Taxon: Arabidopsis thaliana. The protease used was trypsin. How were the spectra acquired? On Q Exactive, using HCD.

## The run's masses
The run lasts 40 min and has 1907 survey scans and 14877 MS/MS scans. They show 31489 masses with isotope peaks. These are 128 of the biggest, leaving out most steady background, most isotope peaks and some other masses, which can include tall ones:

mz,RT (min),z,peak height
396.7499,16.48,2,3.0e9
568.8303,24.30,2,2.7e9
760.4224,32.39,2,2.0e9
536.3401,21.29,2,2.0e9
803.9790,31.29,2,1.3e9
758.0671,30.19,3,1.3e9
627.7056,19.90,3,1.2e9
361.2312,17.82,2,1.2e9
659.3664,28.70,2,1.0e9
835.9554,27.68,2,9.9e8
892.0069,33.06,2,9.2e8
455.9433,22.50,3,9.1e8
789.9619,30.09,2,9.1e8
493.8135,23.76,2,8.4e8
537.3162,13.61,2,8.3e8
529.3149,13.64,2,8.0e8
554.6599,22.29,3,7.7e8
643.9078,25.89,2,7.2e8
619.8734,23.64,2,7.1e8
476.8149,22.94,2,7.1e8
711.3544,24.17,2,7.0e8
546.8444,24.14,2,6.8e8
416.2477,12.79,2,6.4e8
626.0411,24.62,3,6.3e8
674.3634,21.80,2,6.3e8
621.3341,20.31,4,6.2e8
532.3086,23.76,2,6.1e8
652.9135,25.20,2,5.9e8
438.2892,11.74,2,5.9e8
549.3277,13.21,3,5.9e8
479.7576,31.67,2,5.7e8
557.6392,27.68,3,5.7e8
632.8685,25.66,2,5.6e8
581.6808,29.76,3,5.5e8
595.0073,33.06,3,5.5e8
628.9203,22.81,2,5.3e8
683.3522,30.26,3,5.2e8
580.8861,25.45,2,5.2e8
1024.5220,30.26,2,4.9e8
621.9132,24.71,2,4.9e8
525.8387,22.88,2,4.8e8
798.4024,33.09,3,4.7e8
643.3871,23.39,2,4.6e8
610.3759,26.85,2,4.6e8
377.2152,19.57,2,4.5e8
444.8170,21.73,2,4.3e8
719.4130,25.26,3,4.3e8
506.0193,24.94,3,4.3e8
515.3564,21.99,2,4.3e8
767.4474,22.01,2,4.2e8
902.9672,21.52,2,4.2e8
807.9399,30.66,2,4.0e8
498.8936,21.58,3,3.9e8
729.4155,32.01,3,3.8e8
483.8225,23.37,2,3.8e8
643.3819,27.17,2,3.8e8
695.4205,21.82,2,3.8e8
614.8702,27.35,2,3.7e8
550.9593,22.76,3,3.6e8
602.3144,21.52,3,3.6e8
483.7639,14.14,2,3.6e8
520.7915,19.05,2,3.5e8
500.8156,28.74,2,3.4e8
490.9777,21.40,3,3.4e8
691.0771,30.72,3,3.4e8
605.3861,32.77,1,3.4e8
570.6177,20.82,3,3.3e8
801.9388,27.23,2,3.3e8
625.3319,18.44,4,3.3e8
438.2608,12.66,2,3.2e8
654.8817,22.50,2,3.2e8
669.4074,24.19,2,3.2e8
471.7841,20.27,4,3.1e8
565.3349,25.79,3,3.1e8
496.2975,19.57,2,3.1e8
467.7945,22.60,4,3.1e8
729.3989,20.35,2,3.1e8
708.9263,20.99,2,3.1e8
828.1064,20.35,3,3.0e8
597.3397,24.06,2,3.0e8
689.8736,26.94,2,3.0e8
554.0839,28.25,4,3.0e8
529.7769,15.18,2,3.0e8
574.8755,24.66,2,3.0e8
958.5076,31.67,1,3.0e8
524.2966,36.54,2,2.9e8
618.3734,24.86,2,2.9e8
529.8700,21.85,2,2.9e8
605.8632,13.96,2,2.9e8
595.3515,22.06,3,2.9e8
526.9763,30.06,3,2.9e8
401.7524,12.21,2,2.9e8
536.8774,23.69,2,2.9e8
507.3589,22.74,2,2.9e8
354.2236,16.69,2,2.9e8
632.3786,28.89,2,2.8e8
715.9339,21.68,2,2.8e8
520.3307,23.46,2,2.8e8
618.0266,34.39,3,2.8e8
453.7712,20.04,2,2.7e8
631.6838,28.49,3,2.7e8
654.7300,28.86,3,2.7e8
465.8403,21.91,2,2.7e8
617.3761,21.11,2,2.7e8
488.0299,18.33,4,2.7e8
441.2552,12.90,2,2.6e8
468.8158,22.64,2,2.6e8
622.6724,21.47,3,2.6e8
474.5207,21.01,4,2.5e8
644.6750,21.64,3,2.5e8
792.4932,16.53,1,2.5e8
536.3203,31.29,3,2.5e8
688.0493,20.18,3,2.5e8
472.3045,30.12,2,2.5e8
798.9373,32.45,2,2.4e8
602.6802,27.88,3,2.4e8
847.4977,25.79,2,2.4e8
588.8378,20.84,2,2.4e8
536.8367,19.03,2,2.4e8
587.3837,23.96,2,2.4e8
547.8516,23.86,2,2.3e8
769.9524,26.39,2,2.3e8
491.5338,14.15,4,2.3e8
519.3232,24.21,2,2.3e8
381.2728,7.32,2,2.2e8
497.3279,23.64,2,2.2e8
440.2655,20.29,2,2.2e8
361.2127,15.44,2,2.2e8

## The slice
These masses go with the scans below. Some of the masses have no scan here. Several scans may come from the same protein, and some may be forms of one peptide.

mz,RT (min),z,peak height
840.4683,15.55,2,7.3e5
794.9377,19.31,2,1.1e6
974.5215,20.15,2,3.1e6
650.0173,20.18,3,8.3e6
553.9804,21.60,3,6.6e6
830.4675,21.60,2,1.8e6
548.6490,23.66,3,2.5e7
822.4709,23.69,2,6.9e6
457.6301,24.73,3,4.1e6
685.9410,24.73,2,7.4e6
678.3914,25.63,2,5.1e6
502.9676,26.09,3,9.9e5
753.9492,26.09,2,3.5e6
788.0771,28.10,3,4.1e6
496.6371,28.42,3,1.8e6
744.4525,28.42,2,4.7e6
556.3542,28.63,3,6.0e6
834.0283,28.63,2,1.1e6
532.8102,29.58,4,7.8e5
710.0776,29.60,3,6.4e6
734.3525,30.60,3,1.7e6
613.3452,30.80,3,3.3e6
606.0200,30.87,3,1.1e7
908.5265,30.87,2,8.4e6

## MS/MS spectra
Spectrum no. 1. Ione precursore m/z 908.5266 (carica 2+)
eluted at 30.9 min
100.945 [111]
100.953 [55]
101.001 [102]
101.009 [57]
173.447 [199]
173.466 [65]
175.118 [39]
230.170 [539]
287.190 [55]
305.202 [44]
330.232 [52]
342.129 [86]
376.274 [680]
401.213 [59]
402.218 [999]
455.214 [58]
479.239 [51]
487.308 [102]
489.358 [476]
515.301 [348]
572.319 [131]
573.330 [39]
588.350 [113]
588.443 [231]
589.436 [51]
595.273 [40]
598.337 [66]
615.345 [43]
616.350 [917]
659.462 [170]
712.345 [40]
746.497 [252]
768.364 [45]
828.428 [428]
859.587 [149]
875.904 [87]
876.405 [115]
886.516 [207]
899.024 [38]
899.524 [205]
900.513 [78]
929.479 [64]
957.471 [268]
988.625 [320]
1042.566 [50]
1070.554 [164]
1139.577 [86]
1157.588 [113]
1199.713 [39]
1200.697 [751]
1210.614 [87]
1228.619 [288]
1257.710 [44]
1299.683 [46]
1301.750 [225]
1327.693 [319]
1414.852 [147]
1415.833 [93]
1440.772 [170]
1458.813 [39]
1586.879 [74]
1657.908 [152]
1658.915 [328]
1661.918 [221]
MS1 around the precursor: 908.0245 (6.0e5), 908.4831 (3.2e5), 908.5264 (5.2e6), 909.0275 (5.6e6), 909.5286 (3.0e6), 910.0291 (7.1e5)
Putative IDs:
1) [TMT6plex]-GDITPDELSAVIK[TMT6plex] - firm, 99%
Fragment annotation:
230.17,whole tag
287.19,b1+
342.13,int. PDE
376.27,y1+
402.22,b2+
455.21,int. PDEL
487.31,a3+
489.36,y2+
515.30,b3+
588.35,a4+
598.34,b4-H2O+
616.35,b4+
659.46,y4+
746.50,y5+
828.43,b6+
859.59,y6+
899.52,prec-H2O++
929.48,a7+
957.47,b7+
988.63,y7+
1042.57,a8+
1070.55,b8+
1139.58,b9-H2O+
1157.59,b9+
1200.70,y9+
1210.61,b10-H2O+
1228.62,b10+
1301.75,y10+
1327.69,b11+
1440.77,b12+

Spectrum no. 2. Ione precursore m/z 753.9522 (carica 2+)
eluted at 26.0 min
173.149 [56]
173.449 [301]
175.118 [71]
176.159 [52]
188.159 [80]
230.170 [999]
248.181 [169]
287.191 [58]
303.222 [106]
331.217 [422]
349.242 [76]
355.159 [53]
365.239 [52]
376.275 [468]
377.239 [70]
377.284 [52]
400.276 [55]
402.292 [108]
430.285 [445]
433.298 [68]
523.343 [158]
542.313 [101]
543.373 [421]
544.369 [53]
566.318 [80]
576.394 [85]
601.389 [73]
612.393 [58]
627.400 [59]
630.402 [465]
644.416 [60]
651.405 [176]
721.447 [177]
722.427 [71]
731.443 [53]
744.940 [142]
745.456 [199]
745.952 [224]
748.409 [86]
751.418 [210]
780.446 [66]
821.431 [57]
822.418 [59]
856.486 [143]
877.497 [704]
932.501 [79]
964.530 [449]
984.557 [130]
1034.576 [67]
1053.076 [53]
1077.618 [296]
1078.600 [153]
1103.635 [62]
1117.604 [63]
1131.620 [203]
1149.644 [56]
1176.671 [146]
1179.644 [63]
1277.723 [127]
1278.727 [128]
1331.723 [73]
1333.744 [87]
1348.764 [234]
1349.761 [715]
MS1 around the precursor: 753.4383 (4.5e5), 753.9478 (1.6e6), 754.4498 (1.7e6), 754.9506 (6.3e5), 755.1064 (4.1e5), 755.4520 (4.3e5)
Putative IDs:
1) [TMT6plex]-TVLSPEQFK[TMT6plex] - firm, 99%
Fragment annotation:
230.17,whole tag
303.22,a1+
331.22,b1+
355.16,int. PEQ
376.28,y1+
402.29,a2+
430.29,b2+
523.34,y2+
543.37,b3+
612.39,b4-H2O+
630.40,b4+
651.41,y3+
744.94,prec-H2O++
780.45,y4+
856.49,b6+
877.50,y5+
964.53,y6+
984.56,b7+
1077.62,y7+
1103.64,a8+
1131.62,b8+
1176.67,y8+

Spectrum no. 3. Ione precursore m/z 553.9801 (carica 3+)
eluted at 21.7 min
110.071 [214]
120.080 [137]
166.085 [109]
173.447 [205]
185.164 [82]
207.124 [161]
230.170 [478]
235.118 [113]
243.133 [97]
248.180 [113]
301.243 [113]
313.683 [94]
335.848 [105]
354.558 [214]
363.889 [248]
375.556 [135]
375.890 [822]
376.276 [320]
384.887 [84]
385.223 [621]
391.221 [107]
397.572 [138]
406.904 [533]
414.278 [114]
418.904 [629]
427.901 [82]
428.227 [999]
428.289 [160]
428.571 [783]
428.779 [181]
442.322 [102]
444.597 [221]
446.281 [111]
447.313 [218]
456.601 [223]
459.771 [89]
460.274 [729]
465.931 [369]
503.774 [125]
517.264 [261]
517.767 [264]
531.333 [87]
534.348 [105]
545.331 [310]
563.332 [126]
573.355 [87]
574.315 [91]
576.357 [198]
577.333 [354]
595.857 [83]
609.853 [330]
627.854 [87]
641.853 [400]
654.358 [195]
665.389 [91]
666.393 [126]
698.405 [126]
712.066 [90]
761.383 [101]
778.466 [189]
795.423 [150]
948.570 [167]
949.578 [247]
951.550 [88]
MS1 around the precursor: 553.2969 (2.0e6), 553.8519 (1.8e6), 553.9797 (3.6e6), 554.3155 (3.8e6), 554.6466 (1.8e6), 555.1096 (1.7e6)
Putative IDs:
1) [TMT6plex]-QGM[Oxidation]K[TMT6plex]PHELVF - good, 90%
Fragment annotation:
110.07,imm H
120.08,imm F
166.09,y1+
230.17,whole tag
460.27,b4++
577.33,b6++
641.85,b7++
698.41,b8++

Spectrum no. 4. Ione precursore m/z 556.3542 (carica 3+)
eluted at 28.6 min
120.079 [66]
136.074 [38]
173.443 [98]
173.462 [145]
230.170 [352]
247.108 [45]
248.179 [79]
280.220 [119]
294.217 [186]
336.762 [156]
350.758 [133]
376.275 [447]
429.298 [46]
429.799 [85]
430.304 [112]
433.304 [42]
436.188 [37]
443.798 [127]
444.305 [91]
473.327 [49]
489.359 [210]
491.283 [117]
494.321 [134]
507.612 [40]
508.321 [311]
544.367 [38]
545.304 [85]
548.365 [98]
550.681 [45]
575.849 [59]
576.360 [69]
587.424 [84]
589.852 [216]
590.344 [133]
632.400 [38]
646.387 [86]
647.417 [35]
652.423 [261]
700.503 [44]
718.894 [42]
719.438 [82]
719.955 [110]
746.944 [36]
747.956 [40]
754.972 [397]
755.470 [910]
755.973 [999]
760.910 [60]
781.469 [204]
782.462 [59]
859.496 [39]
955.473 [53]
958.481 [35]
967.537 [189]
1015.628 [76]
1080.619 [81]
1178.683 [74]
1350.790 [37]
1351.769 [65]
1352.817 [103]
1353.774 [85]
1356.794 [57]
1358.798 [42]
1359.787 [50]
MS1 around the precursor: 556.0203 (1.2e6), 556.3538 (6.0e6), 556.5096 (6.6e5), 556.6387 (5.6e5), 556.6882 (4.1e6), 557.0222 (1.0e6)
Putative IDs:
1) [TMT6plex]-K[TMT6plex]IWEYIK[TMT6plex] - firm, 99%
Fragment annotation:
136.07,imm Y
230.17,whole tag
294.22,b1++
350.76,b2++
376.28,y1+
443.80,b3++
489.36,y2+
508.32,b4++
550.68,prec-NH3+++
587.42,b1+
589.85,b5++
646.39,b6++
652.42,y3+
700.50,b2+
781.47,y4+
967.54,y5+
1015.63,b4+
1080.62,y6+
1178.68,b5+

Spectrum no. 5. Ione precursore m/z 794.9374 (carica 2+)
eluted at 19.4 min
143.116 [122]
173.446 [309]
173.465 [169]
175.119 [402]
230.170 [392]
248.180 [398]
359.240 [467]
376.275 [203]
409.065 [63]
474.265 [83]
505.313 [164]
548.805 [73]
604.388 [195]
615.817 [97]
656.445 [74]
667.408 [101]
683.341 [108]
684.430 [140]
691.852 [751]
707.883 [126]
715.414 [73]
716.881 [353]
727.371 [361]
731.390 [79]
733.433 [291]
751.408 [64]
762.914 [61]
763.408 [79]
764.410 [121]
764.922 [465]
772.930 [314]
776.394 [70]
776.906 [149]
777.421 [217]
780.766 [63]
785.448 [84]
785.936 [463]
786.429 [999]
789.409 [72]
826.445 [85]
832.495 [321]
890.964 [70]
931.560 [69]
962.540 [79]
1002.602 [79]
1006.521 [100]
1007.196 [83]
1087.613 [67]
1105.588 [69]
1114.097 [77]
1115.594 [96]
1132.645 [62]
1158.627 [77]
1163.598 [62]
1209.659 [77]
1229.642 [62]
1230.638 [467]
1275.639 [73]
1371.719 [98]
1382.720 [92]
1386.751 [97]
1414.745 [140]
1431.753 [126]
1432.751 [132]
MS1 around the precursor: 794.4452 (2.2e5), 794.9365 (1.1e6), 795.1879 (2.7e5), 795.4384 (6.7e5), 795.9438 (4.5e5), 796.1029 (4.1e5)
Putative IDs: none found

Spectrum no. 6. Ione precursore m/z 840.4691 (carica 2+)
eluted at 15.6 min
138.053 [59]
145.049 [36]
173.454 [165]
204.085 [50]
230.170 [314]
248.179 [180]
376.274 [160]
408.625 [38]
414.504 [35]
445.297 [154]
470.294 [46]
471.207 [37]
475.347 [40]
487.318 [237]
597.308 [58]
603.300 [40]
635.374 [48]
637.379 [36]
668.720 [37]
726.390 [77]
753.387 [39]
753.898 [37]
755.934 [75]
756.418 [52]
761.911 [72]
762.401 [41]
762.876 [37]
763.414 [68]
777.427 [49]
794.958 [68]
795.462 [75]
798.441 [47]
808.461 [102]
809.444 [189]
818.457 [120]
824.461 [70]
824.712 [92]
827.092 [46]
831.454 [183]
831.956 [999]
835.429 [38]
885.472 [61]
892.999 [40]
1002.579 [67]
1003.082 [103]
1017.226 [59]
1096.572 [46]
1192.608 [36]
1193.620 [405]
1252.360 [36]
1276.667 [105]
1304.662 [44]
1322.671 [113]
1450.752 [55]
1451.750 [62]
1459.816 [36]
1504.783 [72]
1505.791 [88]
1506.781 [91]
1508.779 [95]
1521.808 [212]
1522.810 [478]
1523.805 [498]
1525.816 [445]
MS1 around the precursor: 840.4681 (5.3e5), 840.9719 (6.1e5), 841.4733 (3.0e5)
Putative IDs:
1) [TMT6plex]-TRPPNSYC[Carbamidomethyl]VK[TMT6plex] - firm, 99%
Fragment annotation:
230.17,whole tag
376.27,y1+
470.29,b2-NH3+
475.35,y2+
487.32,b2+
597.31,y8++
603.30,b8++
635.37,y3+
795.46,b5+
798.44,y4+
831.45,prec-H2O++
831.96,prec-NH3++
885.47,y5+
1096.57,y7+
1193.62,y8+
1276.67,a9+
1304.66,b9+

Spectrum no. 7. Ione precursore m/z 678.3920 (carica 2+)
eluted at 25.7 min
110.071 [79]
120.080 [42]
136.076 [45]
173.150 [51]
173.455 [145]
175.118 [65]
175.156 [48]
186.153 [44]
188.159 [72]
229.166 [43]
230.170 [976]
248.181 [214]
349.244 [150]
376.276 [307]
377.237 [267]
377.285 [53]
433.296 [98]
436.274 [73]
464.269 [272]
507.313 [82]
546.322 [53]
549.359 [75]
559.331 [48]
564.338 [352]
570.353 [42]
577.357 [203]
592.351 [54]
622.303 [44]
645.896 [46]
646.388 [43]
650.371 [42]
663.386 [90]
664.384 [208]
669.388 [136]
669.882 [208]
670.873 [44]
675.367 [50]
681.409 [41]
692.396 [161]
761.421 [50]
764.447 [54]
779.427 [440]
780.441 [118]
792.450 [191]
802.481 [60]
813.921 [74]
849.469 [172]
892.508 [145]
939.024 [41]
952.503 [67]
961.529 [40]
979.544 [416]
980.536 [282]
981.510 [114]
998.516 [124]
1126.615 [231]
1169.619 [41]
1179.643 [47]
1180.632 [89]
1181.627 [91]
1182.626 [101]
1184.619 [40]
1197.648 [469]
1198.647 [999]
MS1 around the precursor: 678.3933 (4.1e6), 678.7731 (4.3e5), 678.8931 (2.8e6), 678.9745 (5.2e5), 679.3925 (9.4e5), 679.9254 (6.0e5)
Putative IDs:
1) [TMT6plex]-FSLSQGMK[TMT6plex] - firm, 99%
Fragment annotation:
120.08,imm F
230.17,whole tag
349.24,a1+
376.28,y1+
377.24,b1+
436.27,a2+
464.27,b2+
507.31,y2+
549.36,a3+
564.34,y3+
577.36,b3+
646.39,b4-H2O+
664.38,b4+
669.39,prec-H2O++
669.88,prec-NH3++
675.37,y4-NH3+
692.40,y4+
761.42,y5-H2O+
764.45,a5+
779.43,y5+
792.45,b5+
849.47,b6+
892.51,y6+
961.53,y7-H2O+
979.54,y7+

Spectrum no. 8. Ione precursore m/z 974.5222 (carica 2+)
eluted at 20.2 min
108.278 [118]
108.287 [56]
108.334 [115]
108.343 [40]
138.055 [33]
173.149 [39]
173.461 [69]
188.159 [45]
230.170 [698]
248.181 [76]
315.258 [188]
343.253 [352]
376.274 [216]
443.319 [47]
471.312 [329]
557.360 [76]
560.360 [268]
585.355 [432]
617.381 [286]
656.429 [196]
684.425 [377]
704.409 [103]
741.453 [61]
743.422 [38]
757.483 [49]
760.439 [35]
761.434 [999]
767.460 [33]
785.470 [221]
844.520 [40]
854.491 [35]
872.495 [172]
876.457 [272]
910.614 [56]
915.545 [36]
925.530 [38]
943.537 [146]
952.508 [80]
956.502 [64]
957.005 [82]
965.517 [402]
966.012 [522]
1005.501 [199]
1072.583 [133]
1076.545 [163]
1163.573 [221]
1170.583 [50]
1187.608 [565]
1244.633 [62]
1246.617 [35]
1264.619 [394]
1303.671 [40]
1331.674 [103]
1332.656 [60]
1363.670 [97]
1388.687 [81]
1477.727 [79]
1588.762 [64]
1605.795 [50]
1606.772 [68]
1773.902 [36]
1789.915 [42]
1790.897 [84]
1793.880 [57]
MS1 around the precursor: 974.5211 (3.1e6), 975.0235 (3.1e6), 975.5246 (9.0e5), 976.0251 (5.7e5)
Putative IDs:
1) [TMT6plex]-LQNVTSAEDGSGPSK[TMT6plex] - firm, 99%
Fragment annotation:
230.17,whole tag
315.26,a1+
343.25,b1+
376.27,y1+
443.32,a2+
471.31,b2+
557.36,a3+
560.36,y3+
585.36,b3+
617.38,y4+
656.43,a4+
684.43,b4+
704.41,y5+
743.42,y6-H2O+
761.43,y6+
767.46,b5-H2O+
785.47,b5+
854.49,b6-H2O+
872.50,b6+
876.46,y7+
915.55,a7+
925.53,b7-H2O+
943.54,b7+
965.52,prec-H2O++
966.01,prec-NH3++
1005.50,y8+
1072.58,b8+
1076.55,y9+
1163.57,y10+
1170.58,b9-NH3+
1187.61,b9+
1244.63,b10+
1246.62,y11-H2O+
1264.62,y11+
1303.67,a11+
1331.67,b11+
1388.69,b12+
1477.73,y13+
1588.76,y14-NH3+
1605.80,y14+

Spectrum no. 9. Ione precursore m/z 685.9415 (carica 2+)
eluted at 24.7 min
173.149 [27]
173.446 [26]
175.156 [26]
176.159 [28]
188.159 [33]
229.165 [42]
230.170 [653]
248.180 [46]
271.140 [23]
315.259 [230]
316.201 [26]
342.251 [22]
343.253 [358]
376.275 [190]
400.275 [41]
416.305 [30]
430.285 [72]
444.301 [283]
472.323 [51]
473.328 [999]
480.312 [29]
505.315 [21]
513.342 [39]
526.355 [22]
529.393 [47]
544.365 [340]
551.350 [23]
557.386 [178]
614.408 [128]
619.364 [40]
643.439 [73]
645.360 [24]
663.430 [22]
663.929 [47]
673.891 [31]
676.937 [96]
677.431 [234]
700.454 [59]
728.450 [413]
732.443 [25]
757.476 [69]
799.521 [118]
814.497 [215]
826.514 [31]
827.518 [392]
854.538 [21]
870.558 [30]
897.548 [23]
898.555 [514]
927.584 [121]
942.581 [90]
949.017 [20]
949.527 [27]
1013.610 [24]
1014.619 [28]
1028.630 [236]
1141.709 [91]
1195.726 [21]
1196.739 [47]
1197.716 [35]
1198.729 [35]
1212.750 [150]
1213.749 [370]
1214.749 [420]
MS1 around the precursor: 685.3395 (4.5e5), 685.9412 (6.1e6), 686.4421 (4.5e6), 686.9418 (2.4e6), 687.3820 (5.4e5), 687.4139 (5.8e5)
Putative IDs:
1) [TMT6plex]-LTLGNVAPK[TMT6plex] - firm, 99%
Fragment annotation:
230.17,whole tag
271.14,int. GNV
315.26,a1+
343.25,b1+
376.28,y1+
416.31,a2+
444.30,b2+
473.33,y2+
526.36,y3-H2O+
529.39,a3+
544.37,y3+
557.39,b3+
614.41,b4+
643.44,y4+
676.94,prec-H2O++
677.43,prec-NH3++
700.45,a5+
728.45,b5+
757.48,y5+
799.52,a6+
814.50,y6+
827.52,b6+
870.56,a7+
898.56,b7+
927.58,y7+
1028.63,y8+

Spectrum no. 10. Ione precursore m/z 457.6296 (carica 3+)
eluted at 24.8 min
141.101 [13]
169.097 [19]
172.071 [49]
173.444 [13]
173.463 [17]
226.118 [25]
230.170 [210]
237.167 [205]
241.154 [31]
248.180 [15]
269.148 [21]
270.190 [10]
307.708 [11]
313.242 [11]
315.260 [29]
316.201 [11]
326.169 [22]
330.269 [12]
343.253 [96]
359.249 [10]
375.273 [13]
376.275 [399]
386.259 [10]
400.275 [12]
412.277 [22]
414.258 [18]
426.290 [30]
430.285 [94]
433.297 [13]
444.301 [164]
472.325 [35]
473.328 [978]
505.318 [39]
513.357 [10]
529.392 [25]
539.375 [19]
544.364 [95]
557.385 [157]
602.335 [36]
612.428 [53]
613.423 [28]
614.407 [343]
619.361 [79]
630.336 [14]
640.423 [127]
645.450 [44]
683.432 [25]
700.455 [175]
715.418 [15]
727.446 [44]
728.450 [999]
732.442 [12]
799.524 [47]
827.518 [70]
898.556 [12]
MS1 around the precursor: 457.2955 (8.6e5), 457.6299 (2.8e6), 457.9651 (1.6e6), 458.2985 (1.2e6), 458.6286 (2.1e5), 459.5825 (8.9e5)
The same neutral mass as scan 9, in a different charge state and at about the same time. Recurring here: that scan's b3+, b4+, b5+, b6+, b7+, y1+, y2+ and y3+.
Putative IDs:
1) [TMT6plex]-LTLGNVAPK[TMT6plex] - firm, 99%
Fragment annotation:
141.10,int. AP-CO
169.10,int. AP
172.07,int. GN
230.17,whole tag
237.17,y2++
315.26,a1+
343.25,b1+
359.25,y1-NH3+
376.28,y1+
426.29,b2-H2O+
444.30,b2+
473.33,y2+
529.39,a3+
539.38,b3-H2O+
544.36,y3+
557.39,b3+
614.41,b4+
700.46,a5+
728.45,b5+
799.52,a6+
827.52,b6+
898.56,b7+

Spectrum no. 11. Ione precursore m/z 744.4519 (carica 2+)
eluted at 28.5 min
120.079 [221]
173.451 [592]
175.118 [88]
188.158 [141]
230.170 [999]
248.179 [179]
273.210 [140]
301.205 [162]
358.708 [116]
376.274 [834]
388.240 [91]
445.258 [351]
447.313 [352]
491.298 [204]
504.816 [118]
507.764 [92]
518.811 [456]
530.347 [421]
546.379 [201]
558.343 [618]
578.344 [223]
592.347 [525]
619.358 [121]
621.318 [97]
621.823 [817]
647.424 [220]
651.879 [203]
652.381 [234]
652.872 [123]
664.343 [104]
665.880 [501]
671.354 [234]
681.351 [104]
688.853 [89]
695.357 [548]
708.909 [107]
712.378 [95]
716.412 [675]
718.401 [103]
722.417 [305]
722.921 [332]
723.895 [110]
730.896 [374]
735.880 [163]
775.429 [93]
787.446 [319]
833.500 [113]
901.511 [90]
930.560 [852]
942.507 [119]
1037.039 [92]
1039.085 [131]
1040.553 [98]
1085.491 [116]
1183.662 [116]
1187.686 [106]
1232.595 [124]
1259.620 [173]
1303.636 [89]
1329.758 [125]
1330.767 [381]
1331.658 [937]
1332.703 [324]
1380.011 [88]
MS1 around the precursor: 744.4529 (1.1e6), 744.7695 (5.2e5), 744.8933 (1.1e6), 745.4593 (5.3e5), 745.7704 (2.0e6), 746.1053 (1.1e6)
Putative IDs:
1) [TMT6plex]-ASGLPWTVAK[TMT6plex] - firm, 99%
Fragment annotation:
230.17,whole tag
273.21,a1+
301.21,b1+
376.27,y1+
388.24,b2+
445.26,b3+
447.31,y2+
530.35,a4+
546.38,y3+
558.34,b4+
647.42,y4+
833.50,y5+
930.56,y6+
942.51,b7+
1187.69,y9+

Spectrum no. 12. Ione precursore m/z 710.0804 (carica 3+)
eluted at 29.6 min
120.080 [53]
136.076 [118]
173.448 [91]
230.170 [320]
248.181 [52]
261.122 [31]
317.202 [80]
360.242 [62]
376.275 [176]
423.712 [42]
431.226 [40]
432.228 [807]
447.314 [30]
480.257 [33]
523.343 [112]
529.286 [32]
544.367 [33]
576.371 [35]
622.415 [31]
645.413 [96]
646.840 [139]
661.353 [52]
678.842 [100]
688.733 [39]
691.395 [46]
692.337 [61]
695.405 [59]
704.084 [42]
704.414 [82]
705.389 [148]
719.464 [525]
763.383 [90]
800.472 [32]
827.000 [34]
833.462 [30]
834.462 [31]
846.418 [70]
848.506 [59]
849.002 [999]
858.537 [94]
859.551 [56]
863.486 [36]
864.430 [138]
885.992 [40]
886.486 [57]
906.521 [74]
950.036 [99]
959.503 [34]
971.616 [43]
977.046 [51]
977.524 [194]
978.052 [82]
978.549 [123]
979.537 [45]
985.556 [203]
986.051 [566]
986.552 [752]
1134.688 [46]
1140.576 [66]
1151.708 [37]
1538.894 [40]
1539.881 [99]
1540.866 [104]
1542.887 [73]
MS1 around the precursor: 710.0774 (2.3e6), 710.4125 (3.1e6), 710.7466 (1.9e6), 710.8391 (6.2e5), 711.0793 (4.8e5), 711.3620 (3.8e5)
Putative IDs:
1) [TMT6plex]-SDPYATIYIRPVFK[TMT6plex] - firm, 99%
Fragment annotation:
120.08,imm F
136.08,imm Y
230.17,whole tag
261.12,int. PY
317.20,b1+
360.24,y4++
376.28,y1+
432.23,b2+
523.34,y2+
529.29,b3+
576.37,y7++
622.42,y3+
692.34,b4+
704.08,prec-H2O+++
704.41,prec-NH3+++
705.39,b10++
719.46,y4+
763.38,b5+
800.47,y11++
846.42,b6-H2O+
849.00,y12++
858.54,y5-NH3+
864.43,b6+
906.52,y13++
959.50,b7-H2O+
971.62,y6-NH3+
977.52,b7+
1134.69,y7-NH3+
1140.58,b8+
1151.71,y7+

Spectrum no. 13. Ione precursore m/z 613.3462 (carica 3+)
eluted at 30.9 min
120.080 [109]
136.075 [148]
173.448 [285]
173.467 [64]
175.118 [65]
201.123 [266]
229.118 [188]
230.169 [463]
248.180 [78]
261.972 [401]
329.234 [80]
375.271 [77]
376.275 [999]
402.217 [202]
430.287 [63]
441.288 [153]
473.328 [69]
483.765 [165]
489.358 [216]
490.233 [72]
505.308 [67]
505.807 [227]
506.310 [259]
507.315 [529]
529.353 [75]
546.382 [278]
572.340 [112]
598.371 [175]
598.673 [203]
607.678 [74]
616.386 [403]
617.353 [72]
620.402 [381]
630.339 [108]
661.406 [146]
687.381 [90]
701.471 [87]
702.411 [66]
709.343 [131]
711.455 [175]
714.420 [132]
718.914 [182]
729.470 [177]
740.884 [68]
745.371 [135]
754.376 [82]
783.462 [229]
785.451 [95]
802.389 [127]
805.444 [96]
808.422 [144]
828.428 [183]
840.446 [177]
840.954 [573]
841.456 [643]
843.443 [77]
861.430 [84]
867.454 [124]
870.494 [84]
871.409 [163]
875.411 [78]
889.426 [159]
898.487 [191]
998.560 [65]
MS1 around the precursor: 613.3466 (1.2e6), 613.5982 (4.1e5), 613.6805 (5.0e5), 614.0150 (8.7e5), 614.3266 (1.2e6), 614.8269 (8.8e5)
Putative IDs:
1) [TMT6plex]-EMVLDRMTSGLK[TMT6plex] - speculative, 15%
2) [TMT6plex]-GDITPDELSAVIK[TMT6plex] + a sodium ion in place of a proton (+21.982 Da) (site open) - speculative, 15%
The evidence is split between these peptides.
Fragment annotation for the first candidate:
230.17,whole tag
376.28,y1+
489.36,y2+
529.35,y3-NH3+
546.38,y3+
607.68,prec-NH3+++
616.39,y4-NH3+
702.41,b4+

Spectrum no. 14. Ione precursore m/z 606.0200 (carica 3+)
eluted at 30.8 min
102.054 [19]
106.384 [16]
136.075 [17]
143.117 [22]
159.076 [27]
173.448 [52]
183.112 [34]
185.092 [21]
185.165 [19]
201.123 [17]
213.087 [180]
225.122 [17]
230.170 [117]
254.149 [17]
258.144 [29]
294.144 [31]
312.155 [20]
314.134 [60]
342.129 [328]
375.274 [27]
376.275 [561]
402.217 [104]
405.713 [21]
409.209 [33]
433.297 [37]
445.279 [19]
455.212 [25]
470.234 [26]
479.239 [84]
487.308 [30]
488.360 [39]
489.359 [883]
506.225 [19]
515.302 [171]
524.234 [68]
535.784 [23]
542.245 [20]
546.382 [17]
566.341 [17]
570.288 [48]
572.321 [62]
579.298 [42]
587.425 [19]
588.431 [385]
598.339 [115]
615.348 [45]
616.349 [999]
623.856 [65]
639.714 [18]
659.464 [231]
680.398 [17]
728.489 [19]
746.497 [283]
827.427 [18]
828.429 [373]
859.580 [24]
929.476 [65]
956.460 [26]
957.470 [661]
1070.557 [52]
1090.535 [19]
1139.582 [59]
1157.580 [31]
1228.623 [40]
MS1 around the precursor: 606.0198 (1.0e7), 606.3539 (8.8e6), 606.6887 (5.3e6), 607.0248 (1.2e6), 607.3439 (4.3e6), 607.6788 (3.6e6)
The same neutral mass as scan 1, at another charge and at about the same time. The peaks in common include that scan's b8+, b9+, b10+, y1+, y2+, y4+, y5+ and y6+.
Putative IDs:
1) [TMT6plex]-GDITPDELSAVIK[TMT6plex] - firm, 99%
Fragment annotation:
102.05,imm E
159.08,int. SA
183.11,int. LS-H2O
185.09,int. PD-CO
201.12,int. LS
213.09,int. PD
230.17,whole tag
258.14,int. SAV
314.13,int. TPD
342.13,int. PDE
376.28,y1+
402.22,b2+
455.21,int. PDEL
487.31,a3+
489.36,y2+
515.30,b3+
542.25,int. PDELS
588.43,y3+
598.34,b4-H2O+
616.35,b4+
659.46,y4+
728.49,y5-H2O+
746.50,y5+
828.43,b6+
859.58,y6+
929.48,a7+
957.47,b7+
1070.56,b8+
1139.58,b9-H2O+
1157.58,b9+
1228.62,b10+

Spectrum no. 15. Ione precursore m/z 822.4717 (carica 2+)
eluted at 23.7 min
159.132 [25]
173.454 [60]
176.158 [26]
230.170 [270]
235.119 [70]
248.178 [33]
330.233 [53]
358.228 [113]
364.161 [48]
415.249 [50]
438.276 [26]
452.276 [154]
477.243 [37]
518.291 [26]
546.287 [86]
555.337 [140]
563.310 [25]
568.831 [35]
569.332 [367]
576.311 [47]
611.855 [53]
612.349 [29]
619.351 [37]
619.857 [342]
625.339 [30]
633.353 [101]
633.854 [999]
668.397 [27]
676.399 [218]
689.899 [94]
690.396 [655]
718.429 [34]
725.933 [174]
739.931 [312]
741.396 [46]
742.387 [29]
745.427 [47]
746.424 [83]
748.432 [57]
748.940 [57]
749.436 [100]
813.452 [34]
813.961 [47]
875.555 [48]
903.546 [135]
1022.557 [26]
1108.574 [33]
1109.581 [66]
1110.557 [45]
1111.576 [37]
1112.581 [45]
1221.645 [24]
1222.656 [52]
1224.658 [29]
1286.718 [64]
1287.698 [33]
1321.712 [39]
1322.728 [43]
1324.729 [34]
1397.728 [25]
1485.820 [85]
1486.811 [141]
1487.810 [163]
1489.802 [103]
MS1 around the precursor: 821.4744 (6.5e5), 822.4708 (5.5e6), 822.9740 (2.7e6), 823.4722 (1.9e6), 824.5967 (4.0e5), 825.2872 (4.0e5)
Relative to scan 3, the neutral mass is about 15.99 Da lighter. Moved by the same mass, divided by the ion's charge: that scan's b6++ to 569.33, b7++ to 633.85, b8++ to 690.40.
Putative IDs:
1) [TMT6plex]-QGMK[TMT6plex]PHELVF - firm, 99%
Fragment annotation:
230.17,whole tag
235.12,int. PH
330.23,a1+
358.23,b1+
364.16,int. PHE
415.25,b2+
477.24,int. PHEL
518.29,a3+
546.29,b3+
569.33,b6++
576.31,int. PHELV
625.34,b7-NH3++
633.85,b7++
690.40,b8++
739.93,b9++
741.40,y6+
813.96,prec-NH3++
875.56,a4+
903.55,b4+
1286.72,y9+

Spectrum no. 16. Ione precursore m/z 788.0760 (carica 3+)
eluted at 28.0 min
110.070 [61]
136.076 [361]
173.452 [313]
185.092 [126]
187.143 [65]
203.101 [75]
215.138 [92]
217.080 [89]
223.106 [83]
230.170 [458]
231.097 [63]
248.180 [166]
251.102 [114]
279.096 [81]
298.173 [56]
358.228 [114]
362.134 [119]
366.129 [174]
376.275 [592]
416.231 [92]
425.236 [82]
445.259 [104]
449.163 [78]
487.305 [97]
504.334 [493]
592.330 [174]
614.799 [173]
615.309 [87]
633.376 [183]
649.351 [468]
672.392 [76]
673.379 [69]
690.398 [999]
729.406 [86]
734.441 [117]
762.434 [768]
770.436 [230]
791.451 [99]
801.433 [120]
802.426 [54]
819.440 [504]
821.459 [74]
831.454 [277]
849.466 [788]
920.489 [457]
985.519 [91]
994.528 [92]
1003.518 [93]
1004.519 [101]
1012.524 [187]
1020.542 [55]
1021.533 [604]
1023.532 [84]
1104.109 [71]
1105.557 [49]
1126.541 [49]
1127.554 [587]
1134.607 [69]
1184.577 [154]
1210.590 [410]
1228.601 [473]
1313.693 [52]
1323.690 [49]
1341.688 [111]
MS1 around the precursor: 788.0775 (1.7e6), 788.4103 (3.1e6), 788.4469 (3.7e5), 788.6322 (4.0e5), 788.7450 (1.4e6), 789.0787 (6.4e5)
Putative IDs:
1) [TMT6plex]-QSFGLSYDTITTEGEQK[TMT6plex] - firm, 99%
Fragment annotation:
136.08,imm Y
185.09,int. TT-H2O
187.14,int. TI-CO
203.10,int. TT
215.14,int. TI
217.08,int. DT
223.11,int. SY-CO
230.17,whole tag
231.10,int. TE
251.10,int. SY
279.10,int. YD
358.23,b1+
366.13,int. SYD
376.28,y1+
445.26,b2+
487.31,y2-NH3+
504.33,y2+
592.33,b3+
633.38,y3+
649.35,b4+
672.39,y4-H2O+
690.40,y4+
734.44,a5+
762.43,b5+
801.43,y5-H2O+
819.44,y5+
831.45,b6-H2O+
849.47,b6+
920.49,y6+
1003.52,y7-H2O+
1004.52,y7-H2O+ isotope
1012.52,b7+
1021.53,y7+
1127.55,b8+
1210.59,b9-H2O+
1228.60,b9+
1313.69,a10+
1341.69,b10+

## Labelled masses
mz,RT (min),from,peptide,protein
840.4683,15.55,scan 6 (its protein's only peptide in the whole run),[TMT6plex]-TRPPNSYC[Carbamidomethyl]VK[TMT6plex],MATH domain-containing protein (A0A654EPE4) (rests on one peptide)
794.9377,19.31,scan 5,not assigned,-
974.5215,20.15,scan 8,[TMT6plex]-LQNVTSAEDGSGPSK[TMT6plex],hypothetical protein (A0A178UH81)
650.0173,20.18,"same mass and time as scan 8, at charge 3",[TMT6plex]-LQNVTSAEDGSGPSK[TMT6plex],hypothetical protein (A0A178UH81)
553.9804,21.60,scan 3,[TMT6plex]-QGM[Oxidation]K[TMT6plex]PHELVF,RPL6A (or a close relative)
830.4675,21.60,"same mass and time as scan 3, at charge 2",[TMT6plex]-QGM[Oxidation]K[TMT6plex]PHELVF,RPL6A (or a close relative)
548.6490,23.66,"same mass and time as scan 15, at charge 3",[TMT6plex]-QGMK[TMT6plex]PHELVF,RPL6A (or a close relative)
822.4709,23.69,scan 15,[TMT6plex]-QGMK[TMT6plex]PHELVF,RPL6A (or a close relative)
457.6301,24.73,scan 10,[TMT6plex]-LTLGNVAPK[TMT6plex],CLB
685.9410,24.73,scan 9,[TMT6plex]-LTLGNVAPK[TMT6plex],CLB
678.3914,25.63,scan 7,[TMT6plex]-FSLSQGMK[TMT6plex],RPL6A
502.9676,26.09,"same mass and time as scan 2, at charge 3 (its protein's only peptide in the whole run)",[TMT6plex]-TVLSPEQFK[TMT6plex],MSRB6 (rests on one peptide)
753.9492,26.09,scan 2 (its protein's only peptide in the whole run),[TMT6plex]-TVLSPEQFK[TMT6plex],MSRB6 (rests on one peptide)
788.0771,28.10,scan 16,[TMT6plex]-QSFGLSYDTITTEGEQK[TMT6plex],hypothetical protein (A0A178UH81)
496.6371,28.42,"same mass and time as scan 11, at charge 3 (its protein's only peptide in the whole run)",[TMT6plex]-ASGLPWTVAK[TMT6plex],FAHD1 (rests on one peptide)
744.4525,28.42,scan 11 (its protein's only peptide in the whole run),[TMT6plex]-ASGLPWTVAK[TMT6plex],FAHD1 (rests on one peptide)
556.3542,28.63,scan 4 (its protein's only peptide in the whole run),[TMT6plex]-K[TMT6plex]IWEYIK[TMT6plex],hypothetical protein (A0A178VYP2) (rests on one peptide)
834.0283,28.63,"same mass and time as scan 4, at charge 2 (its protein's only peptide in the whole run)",[TMT6plex]-K[TMT6plex]IWEYIK[TMT6plex],hypothetical protein (A0A178VYP2) (rests on one peptide)
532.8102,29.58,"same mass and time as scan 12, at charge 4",[TMT6plex]-SDPYATIYIRPVFK[TMT6plex],CLB
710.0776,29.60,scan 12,[TMT6plex]-SDPYATIYIRPVFK[TMT6plex],CLB
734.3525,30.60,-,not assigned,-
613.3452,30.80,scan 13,[TMT6plex]-EMVLDRMTSGLK[TMT6plex] (only a guess),-
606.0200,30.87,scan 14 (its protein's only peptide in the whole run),[TMT6plex]-GDITPDELSAVIK[TMT6plex],Uncharacterized protein (A0A654EUS8) (rests on one peptide)
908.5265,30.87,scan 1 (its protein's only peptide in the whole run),[TMT6plex]-GDITPDELSAVIK[TMT6plex],Uncharacterized protein (A0A654EUS8) (rests on one peptide)

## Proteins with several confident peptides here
- Scans 3, 7 and 15: 2 peptides of Large ribosomal subunit protein eL6z (RPL6A, Q9FZ76). These scans cover residues 220-233 of its 233 residues. 1 of the peptides could also come from a close relative.
- Scans 8 and 16: 2 peptides of hypothetical protein (At5g39590, A0A178UH81). These scans cover residues 53-69 and 252-266 of its 542 residues.
- Scans 9, 10 and 12: 2 peptides of Calcium-dependent lipid-binding protein (CLB, Q9LEX1). These scans cover residues 116-124 and 284-297 of its 510 residues.